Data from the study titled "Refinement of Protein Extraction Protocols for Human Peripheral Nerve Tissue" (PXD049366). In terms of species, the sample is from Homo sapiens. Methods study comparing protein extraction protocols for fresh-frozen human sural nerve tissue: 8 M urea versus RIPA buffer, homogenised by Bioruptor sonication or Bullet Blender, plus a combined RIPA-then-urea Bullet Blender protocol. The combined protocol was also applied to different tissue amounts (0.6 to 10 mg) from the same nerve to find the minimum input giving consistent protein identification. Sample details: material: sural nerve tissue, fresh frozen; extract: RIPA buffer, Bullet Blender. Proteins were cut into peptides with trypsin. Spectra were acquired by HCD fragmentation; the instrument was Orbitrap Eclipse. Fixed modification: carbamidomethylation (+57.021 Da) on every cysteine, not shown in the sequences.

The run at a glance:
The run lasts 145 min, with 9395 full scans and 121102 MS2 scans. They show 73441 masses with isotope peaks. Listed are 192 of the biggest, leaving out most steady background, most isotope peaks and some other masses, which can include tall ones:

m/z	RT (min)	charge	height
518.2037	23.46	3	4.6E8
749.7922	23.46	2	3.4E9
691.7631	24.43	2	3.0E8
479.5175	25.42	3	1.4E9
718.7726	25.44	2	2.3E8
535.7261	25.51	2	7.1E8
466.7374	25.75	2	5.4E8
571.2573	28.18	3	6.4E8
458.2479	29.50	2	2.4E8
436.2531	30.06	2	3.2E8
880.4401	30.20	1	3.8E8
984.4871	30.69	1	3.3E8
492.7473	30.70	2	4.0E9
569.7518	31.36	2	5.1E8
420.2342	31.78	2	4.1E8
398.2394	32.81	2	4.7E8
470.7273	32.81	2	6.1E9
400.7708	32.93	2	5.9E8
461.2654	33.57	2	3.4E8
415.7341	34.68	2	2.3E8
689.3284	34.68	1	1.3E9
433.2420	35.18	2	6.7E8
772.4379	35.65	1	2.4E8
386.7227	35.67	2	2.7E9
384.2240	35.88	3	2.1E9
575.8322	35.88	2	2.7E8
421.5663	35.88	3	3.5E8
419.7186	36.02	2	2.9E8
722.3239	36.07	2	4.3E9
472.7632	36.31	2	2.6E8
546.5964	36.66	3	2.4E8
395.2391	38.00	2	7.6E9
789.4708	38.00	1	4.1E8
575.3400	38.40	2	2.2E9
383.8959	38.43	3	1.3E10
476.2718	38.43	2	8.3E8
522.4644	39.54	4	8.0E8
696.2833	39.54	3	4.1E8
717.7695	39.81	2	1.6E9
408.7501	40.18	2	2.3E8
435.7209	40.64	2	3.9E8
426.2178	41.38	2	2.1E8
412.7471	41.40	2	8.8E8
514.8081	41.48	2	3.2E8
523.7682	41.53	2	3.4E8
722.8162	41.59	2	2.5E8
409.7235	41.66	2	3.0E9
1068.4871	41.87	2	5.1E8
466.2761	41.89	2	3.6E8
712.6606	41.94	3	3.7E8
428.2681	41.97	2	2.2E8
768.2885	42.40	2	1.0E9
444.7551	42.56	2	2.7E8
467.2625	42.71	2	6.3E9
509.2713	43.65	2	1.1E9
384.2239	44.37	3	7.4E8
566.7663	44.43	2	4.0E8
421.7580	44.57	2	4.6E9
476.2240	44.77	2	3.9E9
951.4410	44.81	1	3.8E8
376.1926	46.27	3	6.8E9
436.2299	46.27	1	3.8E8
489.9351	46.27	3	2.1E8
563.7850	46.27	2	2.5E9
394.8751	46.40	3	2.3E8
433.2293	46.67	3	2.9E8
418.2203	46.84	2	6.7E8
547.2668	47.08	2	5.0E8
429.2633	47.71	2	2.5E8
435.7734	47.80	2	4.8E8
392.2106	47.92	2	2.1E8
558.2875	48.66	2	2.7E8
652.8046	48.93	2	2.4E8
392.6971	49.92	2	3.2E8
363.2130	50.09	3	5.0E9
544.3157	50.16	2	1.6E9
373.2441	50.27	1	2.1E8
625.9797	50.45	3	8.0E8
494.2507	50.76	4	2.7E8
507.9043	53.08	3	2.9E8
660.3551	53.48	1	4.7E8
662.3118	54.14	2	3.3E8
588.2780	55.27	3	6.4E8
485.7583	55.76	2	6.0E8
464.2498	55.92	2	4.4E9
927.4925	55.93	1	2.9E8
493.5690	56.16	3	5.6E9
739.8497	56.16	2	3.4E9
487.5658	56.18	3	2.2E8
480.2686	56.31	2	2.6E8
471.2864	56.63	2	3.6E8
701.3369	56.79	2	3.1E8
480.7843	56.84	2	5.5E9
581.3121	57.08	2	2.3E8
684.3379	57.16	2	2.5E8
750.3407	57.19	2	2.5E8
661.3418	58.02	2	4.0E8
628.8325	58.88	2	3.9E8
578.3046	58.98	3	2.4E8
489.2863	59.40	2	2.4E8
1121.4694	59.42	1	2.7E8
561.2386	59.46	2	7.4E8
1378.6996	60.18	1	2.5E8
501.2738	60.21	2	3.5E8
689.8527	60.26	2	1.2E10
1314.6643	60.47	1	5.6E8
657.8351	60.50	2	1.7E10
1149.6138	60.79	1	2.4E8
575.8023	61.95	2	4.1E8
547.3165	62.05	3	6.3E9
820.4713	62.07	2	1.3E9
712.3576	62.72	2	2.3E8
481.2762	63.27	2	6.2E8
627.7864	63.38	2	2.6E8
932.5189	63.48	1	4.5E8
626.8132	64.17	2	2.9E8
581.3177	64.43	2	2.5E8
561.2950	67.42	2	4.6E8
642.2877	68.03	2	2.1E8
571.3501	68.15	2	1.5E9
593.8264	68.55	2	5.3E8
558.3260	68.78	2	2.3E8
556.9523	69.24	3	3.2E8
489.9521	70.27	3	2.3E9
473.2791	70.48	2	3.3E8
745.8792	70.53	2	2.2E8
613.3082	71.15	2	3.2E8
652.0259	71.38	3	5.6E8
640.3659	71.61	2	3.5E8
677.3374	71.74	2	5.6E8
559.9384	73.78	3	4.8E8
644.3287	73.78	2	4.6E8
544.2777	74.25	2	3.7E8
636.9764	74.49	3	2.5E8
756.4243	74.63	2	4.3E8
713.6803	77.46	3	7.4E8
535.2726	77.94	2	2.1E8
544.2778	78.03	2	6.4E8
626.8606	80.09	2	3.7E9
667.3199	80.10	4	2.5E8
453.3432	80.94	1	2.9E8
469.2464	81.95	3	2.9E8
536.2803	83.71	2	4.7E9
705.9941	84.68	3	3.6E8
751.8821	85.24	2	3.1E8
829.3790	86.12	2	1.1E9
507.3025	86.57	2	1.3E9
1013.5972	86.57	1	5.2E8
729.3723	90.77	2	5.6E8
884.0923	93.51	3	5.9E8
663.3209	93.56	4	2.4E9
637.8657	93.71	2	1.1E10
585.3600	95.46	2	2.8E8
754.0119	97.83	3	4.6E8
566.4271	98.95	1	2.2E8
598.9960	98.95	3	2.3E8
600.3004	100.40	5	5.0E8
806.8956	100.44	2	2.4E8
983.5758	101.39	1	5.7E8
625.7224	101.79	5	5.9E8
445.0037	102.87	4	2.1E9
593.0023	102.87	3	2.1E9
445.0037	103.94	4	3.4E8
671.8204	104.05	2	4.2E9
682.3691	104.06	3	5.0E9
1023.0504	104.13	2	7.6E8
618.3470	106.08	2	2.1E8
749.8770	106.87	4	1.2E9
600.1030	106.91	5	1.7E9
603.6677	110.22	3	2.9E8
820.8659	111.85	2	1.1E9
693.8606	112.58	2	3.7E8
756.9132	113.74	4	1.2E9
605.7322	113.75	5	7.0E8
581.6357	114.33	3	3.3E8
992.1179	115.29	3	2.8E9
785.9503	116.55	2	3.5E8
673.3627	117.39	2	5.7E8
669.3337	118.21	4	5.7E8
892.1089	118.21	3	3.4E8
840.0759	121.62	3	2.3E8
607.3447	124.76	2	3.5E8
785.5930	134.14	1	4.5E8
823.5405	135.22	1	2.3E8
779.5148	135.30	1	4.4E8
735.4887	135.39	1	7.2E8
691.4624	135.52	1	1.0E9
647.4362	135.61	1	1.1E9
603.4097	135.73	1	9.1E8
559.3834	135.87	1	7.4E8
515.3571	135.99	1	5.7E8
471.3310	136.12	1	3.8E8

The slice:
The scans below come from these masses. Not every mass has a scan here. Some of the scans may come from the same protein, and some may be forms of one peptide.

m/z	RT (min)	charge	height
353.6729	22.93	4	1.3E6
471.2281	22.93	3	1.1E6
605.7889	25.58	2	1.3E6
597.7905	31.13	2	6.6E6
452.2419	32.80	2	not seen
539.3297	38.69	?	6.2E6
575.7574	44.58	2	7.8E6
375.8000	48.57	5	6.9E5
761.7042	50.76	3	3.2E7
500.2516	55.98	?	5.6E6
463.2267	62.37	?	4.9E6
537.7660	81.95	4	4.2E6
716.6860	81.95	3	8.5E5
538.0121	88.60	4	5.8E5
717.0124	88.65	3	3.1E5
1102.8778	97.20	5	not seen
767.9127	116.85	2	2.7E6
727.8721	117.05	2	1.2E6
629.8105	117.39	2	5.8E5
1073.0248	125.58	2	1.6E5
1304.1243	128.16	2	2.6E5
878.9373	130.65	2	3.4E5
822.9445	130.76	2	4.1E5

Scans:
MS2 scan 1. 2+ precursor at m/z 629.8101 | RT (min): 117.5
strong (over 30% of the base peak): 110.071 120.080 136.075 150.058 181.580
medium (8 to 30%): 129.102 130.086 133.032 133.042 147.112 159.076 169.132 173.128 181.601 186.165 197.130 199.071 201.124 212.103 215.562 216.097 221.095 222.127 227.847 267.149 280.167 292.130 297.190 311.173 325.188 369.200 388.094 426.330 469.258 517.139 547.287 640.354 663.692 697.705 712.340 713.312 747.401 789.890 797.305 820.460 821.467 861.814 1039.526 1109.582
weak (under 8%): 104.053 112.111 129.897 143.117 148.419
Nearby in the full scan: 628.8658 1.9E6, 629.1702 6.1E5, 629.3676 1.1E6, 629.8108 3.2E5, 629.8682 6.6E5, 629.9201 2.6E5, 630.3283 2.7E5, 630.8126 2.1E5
Sequence: SAGLAFSLYQAM
Reliability: very strong, 99%
Lower-ranked matches: n/a
Marked peaks:
104.053: imm. M
120.080: imm. F
136.075: imm. Y
150.058: y1+
159.076: b2+
216.097: b3+
221.095: y2+
311.173: b4-H2O+
547.287: b6+
712.340: y6+
747.401: b8+

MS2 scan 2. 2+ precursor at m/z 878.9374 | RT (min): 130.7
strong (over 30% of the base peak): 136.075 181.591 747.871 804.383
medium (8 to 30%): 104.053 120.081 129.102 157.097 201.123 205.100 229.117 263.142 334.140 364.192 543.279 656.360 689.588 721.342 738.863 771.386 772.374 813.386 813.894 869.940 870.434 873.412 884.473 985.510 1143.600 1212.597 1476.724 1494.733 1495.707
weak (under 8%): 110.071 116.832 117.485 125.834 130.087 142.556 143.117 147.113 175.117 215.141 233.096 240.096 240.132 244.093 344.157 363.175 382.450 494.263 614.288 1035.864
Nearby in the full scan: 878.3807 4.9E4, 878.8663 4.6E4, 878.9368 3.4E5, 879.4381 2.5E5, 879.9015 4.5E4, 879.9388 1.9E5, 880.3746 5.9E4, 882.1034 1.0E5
Sequence: LGISGDIDLTSASYTMI
Reliability: very strong, 99%
Lower-ranked matches: n/a
Marked peaks:
104.053: imm. M
136.075: imm. Y
143.117: a2+
263.142: y2+
364.192: y3+
543.279: b6+
614.288: y5+
656.360: b7+
771.386: b8+
869.940: parent-H2O++
870.434: parent-NH3++
873.412: y8+
884.473: b9+
985.510: b10+
1143.600: b12+
1212.597: b13-H2O+
1476.724: b15-H2O+
1494.733: b15+

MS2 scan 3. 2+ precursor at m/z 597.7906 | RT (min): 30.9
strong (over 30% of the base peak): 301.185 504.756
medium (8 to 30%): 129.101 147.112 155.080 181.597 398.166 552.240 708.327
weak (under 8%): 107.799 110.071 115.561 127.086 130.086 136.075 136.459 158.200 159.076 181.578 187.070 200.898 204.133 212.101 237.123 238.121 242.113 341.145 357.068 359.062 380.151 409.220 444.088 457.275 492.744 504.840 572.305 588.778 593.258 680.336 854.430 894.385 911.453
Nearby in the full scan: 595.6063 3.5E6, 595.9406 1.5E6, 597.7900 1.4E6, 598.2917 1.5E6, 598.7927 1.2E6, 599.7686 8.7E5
Sequence: GEPGGPGADGVPGK
Reliability: very strong, 99%
Lower-ranked matches: n/a
Marked peaks:
127.086: internal PG-CO
129.101: y1-H2O+
130.086: y1-NH3+
147.112: y1+
155.080: internal PG
159.076: a2+
187.070: b2+
204.133: y2+
212.101: internal PGG
301.185: y3+
341.145: b4+
380.151: b5-H2O+
398.166: b5+
457.275: y5+
504.756: y12++
552.240: b7+
572.305: y6+
588.778: parent-H2O++
854.430: y10+
894.385: b11+
911.453: y11+

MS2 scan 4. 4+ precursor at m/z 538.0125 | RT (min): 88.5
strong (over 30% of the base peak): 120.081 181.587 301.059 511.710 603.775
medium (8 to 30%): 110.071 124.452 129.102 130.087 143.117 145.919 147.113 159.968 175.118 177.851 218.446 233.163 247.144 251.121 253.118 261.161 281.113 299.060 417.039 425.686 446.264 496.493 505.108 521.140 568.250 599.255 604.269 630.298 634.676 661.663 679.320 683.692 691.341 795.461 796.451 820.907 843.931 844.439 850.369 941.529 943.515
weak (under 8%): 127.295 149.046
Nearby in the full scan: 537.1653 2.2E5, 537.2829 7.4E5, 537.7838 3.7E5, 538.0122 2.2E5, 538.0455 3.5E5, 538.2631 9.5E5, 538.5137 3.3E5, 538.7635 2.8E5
Sequence: IFFHLN[Deamidated]AVALGDGGHYTCR
Reliability: strong, 90%
Lower-ranked matches: n/a
Marked peaks:
110.071: imm. H
120.081: imm. F
175.118: y1+
233.163: a2+
261.161: b2+
425.686: y7++
511.710: y9++
568.250: y10++
599.255: y4+
603.775: y11++
630.298: y17+++
679.320: y18+++
844.439: b7+
850.369: y7+
943.515: b8+

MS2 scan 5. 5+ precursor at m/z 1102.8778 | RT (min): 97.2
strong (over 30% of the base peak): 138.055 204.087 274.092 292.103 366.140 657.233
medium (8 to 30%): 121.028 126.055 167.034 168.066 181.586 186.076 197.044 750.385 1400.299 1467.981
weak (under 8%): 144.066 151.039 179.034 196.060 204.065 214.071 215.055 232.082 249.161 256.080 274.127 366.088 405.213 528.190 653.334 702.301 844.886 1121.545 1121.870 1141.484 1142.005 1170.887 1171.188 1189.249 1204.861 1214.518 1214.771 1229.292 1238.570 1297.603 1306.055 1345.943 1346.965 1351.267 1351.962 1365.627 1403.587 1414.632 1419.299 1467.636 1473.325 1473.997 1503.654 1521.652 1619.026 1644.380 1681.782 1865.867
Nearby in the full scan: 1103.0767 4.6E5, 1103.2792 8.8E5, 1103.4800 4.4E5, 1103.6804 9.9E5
Sequence: not identified

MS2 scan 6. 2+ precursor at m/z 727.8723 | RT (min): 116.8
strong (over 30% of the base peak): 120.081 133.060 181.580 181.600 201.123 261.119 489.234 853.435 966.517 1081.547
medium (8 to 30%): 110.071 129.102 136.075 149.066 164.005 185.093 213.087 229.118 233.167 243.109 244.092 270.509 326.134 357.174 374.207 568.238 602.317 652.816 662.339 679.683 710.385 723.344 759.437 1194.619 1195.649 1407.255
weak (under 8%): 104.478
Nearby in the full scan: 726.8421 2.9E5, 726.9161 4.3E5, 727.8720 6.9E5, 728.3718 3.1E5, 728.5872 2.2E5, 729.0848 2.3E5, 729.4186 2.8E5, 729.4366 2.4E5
Sequence: DLPPDTTLLDLQN
Reliability: very strong, 99%
Lower-ranked matches: n/a
Marked peaks:
133.060: y1+
185.093: internal PD-CO
201.123: a2+
213.087: internal PD
229.118: b2+
243.109: y2-H2O+
244.092: y2-NH3+
261.119: y2+
357.174: y3-NH3+
374.207: y3+
489.234: y4+
602.317: y5+
853.435: b8+
966.517: b9+
1081.547: b10+
1194.619: b11+

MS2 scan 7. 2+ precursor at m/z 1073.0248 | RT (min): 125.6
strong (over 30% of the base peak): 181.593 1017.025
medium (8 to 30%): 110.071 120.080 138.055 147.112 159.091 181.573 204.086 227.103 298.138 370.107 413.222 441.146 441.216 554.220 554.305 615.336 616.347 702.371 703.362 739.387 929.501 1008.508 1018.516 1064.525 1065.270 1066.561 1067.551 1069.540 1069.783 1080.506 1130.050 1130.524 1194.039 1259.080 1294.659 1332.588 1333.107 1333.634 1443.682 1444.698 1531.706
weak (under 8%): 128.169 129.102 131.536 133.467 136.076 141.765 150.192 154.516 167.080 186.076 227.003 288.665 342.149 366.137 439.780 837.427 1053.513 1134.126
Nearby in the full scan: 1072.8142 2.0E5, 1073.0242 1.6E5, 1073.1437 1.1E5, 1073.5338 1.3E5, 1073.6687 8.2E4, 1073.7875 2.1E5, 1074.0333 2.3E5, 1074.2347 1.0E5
Sequence: [Gln->pyro-Glu]-QMVVLEEEFQNISPEELK
Reliability: strong, 90%
Lower-ranked matches: n/a
Marked peaks:
120.080: imm. F
129.102: y1-H2O+
147.112: y1+
342.149: b3+
413.222: a4+
441.216: b4+
554.305: b5+
615.336: y5+
702.371: y6+
929.501: y8+
1008.508: y17-H2O++
1064.525: parent-NH3++
1443.682: b12+
1444.698: y12-H2O+

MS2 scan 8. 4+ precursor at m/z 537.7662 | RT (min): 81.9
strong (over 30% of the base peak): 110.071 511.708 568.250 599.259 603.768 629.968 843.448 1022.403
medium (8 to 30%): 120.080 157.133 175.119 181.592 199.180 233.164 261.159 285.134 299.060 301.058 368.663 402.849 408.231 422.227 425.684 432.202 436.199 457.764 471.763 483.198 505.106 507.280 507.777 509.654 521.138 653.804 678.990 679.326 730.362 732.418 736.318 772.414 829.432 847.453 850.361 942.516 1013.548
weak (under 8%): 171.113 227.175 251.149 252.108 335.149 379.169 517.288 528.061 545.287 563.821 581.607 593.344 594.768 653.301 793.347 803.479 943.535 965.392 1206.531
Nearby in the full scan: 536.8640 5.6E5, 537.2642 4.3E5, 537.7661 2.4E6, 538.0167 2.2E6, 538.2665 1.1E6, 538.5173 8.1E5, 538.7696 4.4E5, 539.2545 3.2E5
Relative to scan 4, the neutral mass is about 0.99 Da lighter. Recurring here: scan 4's b2+, y1+, y4+, y7+, y7++, y9++, y10++ and y11++. Moved by the same mass, divided by the ion's charge: scan 4's b7+ to 843.448, b8+ to 942.516, y17+++ to 629.968, y18+++ to 678.990.
Sequence: IFFHLNAVALGDGGHYTCR
Reliability: very strong, 99%
Lower-ranked matches: n/a
Marked peaks:
110.071: imm. H
120.080: imm. F
171.113: internal AV
175.119: y1+
233.164: a2+
251.149: internal HL
252.108: internal GGH
261.159: b2+
285.134: internal FH
335.149: y2+
368.663: y5++
379.169: y10+++
402.849: y11+++
408.231: b3+
422.227: b7++
425.684: y7++
432.202: internal FFH
436.199: y3+
471.763: b8++
483.198: y8++
507.280: b9++
507.777: b9++ M+1
511.708: y9++
517.288: a4+
545.287: b4+
563.821: b10++
568.250: y10++
594.768: y11-H2O++
599.259: y4+
603.768: y11++
629.968: y17+++
653.301: y12++
653.804: y12++ M+1
678.990: y18+++
679.326: y18+++ M+1
736.318: y5+
772.414: b6+
793.347: y6+
843.448: b7+
850.361: y7+
942.516: b8+
965.392: y8+
1013.548: b9+
1022.403: y9+
1206.531: y11+

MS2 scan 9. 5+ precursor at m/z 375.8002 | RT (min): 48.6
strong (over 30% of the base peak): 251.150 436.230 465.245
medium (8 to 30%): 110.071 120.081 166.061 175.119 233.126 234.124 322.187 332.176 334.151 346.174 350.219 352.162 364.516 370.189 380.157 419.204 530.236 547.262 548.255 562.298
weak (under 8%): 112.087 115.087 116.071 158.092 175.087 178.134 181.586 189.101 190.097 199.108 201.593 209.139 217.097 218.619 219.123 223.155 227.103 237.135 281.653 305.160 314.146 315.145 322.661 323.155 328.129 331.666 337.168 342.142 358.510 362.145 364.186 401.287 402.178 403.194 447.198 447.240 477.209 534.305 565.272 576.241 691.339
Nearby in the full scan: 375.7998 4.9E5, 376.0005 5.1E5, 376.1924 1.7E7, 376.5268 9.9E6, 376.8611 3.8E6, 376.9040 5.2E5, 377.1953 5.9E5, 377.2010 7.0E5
Sequence: unassigned
Some peaks fit a peptide that may have been co-isolated: LHVDPENFR [z=3] - y1+ 175.119, b2+ 251.150, y2+ 322.187, b3+ 350.219, y3+ 436.230, b4+ 465.245, b5+ 562.298, y4+ 565.272, b6+ 691.339

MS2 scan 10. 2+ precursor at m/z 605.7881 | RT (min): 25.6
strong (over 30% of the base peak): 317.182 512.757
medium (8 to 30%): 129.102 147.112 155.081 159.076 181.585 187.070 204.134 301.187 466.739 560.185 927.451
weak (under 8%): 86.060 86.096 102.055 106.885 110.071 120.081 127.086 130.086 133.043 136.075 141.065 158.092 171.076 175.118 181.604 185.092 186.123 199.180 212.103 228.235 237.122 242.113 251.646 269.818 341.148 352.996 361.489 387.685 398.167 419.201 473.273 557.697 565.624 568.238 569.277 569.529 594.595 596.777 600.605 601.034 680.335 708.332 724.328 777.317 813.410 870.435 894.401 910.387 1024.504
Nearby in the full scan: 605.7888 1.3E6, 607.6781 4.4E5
Compared with scan 3, this peptide measures about 15.99 Da heavier. The peaks in common include that scan's b2+, b4+, b5+, b11+, y1+ and y2+. Moved by the same mass, divided by the ion's charge: that scan's y3+ to 317.182, y5+ to 473.273, y10+ to 870.435, y11+ to 927.451, y12++ to 512.757.
Sequence: GEPGGPGADGVP[Oxidation]GK
Reliability: weak, 60%
Lower-ranked matches: GEPGGP[Oxidation]GADGVPGK, very weak, 10%; anything else, very weak, 30%
The peaks do not settle the modification site.
Marked peaks (top candidate):
102.055: imm. E
127.086: internal PG-CO
129.102: y1-H2O+
130.086: y1-NH3+
147.112: y1+
155.081: internal PG
159.076: a2+
171.076: internal P[Oxidation]G
186.123: y2-H2O+
187.070: b2+
204.134: y2+
212.103: internal PGG
317.182: y3+
341.148: b4+
398.167: b5+
473.273: y5+
512.757: y12++
596.777: parent-H2O++
777.317: b10-H2O+
813.410: y9+
870.435: y10+
894.401: b11+
927.451: y11+
1024.504: y12+

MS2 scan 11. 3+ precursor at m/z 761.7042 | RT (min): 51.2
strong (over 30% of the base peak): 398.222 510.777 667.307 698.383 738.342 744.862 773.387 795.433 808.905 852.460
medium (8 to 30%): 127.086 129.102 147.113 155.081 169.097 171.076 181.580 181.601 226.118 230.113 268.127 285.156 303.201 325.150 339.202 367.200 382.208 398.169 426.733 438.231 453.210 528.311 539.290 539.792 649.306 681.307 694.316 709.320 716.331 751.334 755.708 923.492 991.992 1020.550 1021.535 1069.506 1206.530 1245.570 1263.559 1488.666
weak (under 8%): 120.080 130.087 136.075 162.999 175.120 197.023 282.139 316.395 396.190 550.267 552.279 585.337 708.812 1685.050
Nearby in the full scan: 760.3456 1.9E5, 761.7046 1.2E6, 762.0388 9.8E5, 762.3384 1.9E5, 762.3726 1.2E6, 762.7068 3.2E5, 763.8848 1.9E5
Sequence: GEGGPP[Oxidation]GVAGPP[Oxidation]GGSGPAGPP[Oxidation]GPQGVK
Reliability: moderate, 70%
Lower-ranked matches: anything else, very weak, 30%
Marked peaks:
127.086: internal GP-CO
129.102: y1-H2O+
130.087: y1-NH3+
147.113: y1+
155.081: internal GP
169.097: internal PA
171.076: internal P[Oxidation]G
226.118: internal PQ
268.127: internal GPP[Oxidation]
285.156: internal QGV
303.201: y3+
325.150: internal GGPP[Oxidation]
367.200: internal PP[Oxidation]GV
382.208: internal PQGV
396.190: internal P[Oxidation]GPQ
398.169: b5+
398.222: y8++
426.733: y9++
453.210: internal P[Oxidation]GPQG
510.777: y11++
528.311: y5+
539.290: y12++
539.792: y12++ M+1
552.279: internal P[Oxidation]GPQGV
585.337: y6+
649.306: b8-H2O+
667.307: b8+
698.383: y7+
738.342: b9+
744.862: y17++
755.708: parent-H2O+++
773.387: y18++
795.433: y8+
808.905: y19++
852.460: y9+
923.492: y10+
991.992: y23++
1020.550: y11+
1206.530: b15+
1245.570: b16-H2O+
1263.559: b16+
1488.666: b19+

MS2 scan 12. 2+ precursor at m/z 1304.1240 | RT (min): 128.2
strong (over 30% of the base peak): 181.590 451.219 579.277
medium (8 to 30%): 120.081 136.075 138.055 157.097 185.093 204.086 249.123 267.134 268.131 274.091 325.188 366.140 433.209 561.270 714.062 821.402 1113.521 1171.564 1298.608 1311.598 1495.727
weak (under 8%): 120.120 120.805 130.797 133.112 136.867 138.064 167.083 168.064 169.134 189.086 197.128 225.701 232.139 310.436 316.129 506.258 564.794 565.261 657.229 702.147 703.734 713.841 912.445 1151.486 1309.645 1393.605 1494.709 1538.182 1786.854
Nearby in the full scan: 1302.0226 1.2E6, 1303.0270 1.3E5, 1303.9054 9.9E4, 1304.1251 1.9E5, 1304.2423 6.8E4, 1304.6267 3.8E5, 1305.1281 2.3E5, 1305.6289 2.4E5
Sequence: ASYSGVSLFSNPVQYWEIQPSTF
Reliability: strong, 90%
Lower-ranked matches: n/a
Marked peaks:
120.081: imm. F
136.075: imm. Y
157.097: internal GV
167.083: internal PS-H2O
169.134: internal PV-CO
185.093: internal PS
189.086: internal ST
197.128: internal PV
249.123: y2-H2O+
267.134: y2+
316.129: internal WE
325.188: internal PVQ
433.209: y4-H2O+
451.219: y4+
561.270: y5-H2O+
565.261: b6+
579.277: y5+
821.402: y7+
912.445: b9+
1113.521: b11+
1298.608: y10+
1309.645: b13+
1786.854: b16+

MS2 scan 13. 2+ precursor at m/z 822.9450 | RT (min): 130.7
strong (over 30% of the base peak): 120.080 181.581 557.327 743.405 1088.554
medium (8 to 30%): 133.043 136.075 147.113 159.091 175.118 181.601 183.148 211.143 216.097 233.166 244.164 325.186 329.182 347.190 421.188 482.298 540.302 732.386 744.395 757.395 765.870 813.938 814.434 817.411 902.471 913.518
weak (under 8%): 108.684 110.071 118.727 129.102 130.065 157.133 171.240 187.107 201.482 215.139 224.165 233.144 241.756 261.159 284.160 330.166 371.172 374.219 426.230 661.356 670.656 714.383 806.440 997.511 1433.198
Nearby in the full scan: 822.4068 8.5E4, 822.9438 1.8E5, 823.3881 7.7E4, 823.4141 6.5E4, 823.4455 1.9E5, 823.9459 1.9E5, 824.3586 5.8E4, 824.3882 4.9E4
Sequence: FICPLTGLWPINTL
Reliability: strong, 90%
Lower-ranked matches: n/a
Marked peaks:
120.080: imm. F
133.043: imm. C(cam)
159.091: imm. W
183.148: internal PL-CO
211.143: internal PL
215.139: y2-H2O+
216.097: internal NT
233.166: a2+
261.159: b2+
325.186: internal PIN
329.182: y3-H2O+
330.166: y3-NH3+
347.190: y3+
371.172: internal ICP
421.188: b3+
426.230: internal PINT
482.298: internal PLTGL
540.302: y5-NH3+
557.327: y5+
743.405: y6+
813.938: parent-H2O++
814.434: parent-NH3++
902.471: b8+
913.518: y8+
1088.554: b9+

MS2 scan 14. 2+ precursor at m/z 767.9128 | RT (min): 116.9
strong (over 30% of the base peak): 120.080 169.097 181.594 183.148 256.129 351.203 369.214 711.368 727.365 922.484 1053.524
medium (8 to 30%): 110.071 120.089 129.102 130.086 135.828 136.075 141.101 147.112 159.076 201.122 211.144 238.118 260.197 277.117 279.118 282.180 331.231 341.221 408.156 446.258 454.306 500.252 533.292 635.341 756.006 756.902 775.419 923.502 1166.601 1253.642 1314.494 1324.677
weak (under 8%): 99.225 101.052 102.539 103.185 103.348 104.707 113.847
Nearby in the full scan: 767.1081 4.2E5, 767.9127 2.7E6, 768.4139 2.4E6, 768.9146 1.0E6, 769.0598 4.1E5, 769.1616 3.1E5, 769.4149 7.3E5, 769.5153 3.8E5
Sequence: LPASLMFEISDALK
Reliability: very strong, 99%
Lower-ranked matches: n/a
Marked peaks:
120.080: imm. F
129.102: y1-H2O+
130.086: y1-NH3+
141.101: internal PA-CO
147.112: y1+
159.076: internal AS
169.097: internal PA
183.148: a2+
201.122: internal SL
211.144: b2+
238.118: internal PAS-H2O
256.129: internal PAS
260.197: y2+
277.117: internal FE
282.180: b3+
331.231: y3+
351.203: b4-H2O+
369.214: b4+
408.156: internal MFE
446.258: y4+
500.252: internal PASLM
533.292: y5+
711.368: y13++
775.419: y7+
922.484: y8+
1053.524: y9+
1166.601: y10+
1253.642: y11+
1324.677: y12+

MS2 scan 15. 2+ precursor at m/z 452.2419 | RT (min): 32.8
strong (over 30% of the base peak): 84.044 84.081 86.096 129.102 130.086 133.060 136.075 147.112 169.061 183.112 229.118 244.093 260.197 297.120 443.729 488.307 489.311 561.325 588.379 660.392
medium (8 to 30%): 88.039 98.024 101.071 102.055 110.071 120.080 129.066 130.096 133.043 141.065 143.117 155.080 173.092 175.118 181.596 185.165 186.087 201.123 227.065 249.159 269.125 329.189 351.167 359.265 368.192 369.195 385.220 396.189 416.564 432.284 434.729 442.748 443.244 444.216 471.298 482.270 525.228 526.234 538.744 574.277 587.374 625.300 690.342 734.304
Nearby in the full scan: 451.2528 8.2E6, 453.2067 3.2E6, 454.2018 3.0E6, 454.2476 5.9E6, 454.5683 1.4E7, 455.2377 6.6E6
Sequence: DQVETALK
Reliability: very strong, 99%
Lower-ranked matches: n/a
Marked peaks:
84.044: imm. E-H2O
84.081: imm. K-NH3
86.096: imm. L/I
88.039: a1+
101.071: imm. Q
102.055: imm. E
129.102: y1-H2O+
130.086: y1-NH3+
147.112: y1+
227.065: b2-NH3+
244.093: b2+
260.197: y2+
432.284: y4+
443.729: parent-NH3++
561.325: y5+
660.392: y6+

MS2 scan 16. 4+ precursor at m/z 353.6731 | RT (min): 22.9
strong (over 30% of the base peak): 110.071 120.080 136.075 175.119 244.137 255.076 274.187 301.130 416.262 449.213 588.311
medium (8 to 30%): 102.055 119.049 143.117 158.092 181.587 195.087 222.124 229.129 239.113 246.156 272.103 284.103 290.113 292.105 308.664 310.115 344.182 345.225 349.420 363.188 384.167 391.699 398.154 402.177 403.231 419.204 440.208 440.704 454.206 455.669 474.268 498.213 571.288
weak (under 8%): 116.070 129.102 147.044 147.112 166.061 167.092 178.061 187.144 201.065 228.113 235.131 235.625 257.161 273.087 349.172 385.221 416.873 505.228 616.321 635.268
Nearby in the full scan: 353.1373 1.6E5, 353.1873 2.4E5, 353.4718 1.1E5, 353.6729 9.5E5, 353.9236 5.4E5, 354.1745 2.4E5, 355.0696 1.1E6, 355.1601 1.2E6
Sequence: YHTIN[Deamidated]GHNAEVR
Reliability: very strong, 99%
Lower-ranked matches: n/a
Marked peaks:
102.055: imm. E
110.071: imm. H
136.075: imm. Y
158.092: y1-NH3+
167.092: internal GH-CO
175.119: y1+
195.087: internal GH
239.113: internal HT
257.161: y2-NH3+
274.187: y2+
301.130: b2+
310.115: internal N[Deamidated]GH
349.172: parent-H2O++++
349.420: parent-NH3++++
363.188: y6++
384.167: b3-H2O+
385.221: y3-H2O+
391.699: y7++
402.177: b3+
403.231: y3+
416.873: y11+++
440.208: y8-H2O++
440.704: y8-NH3++
449.213: y8++
474.268: y4+
505.228: b9++
571.288: y5-NH3+
588.311: y5+

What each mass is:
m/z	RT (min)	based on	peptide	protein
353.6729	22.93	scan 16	YHTIN[Deamidated]GHNAEVR	HNRNPA2B1
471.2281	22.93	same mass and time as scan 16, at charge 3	YHTIN[Deamidated]GHNAEVR	HNRNPA2B1
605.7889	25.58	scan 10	GEPGGPGADGVP[Oxidation]GK (uncertain)	COL3A1, if the peptide is right
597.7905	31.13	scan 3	GEPGGPGADGVPGK	COL3A1
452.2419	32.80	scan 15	DQVETALK	LYVE1
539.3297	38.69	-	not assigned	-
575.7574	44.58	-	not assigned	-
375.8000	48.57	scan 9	not assigned	-
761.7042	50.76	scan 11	GEGGPP[Oxidation]GVAGPP[Oxidation]GGSGPAGPP[Oxidation]GPQGVK (uncertain)	COL3A1, if the peptide is right
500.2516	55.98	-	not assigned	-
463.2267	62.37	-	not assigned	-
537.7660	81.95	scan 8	IFFHLNAVALGDGGHYTCR	A1BG
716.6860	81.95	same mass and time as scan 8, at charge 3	IFFHLNAVALGDGGHYTCR	A1BG
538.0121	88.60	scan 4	IFFHLN[Deamidated]AVALGDGGHYTCR	A1BG
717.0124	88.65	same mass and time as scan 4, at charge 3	IFFHLN[Deamidated]AVALGDGGHYTCR	A1BG
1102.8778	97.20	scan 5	not assigned	-
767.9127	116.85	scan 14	LPASLMFEISDALK	ABI3BP
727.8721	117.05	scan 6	DLPPDTTLLDLQN	DCN
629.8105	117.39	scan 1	SAGLAFSLYQAM	SERPINH1
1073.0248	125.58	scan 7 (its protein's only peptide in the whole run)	[Gln->pyro-Glu]-QMVVLEEEFQNISPEELK	GMFG (rests on one peptide)
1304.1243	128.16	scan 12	ASYSGVSLFSNPVQYWEIQPSTF	DCN
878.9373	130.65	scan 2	LGISGDIDLTSASYTMI	LGALS3
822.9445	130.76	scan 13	FICPLTGLWPINTL	APOH

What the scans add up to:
- Scans 6 and 12: 2 peptides of Decorin (DCN, P07585). These scans cover residues 78-90 and 322-344 of its 359 residues.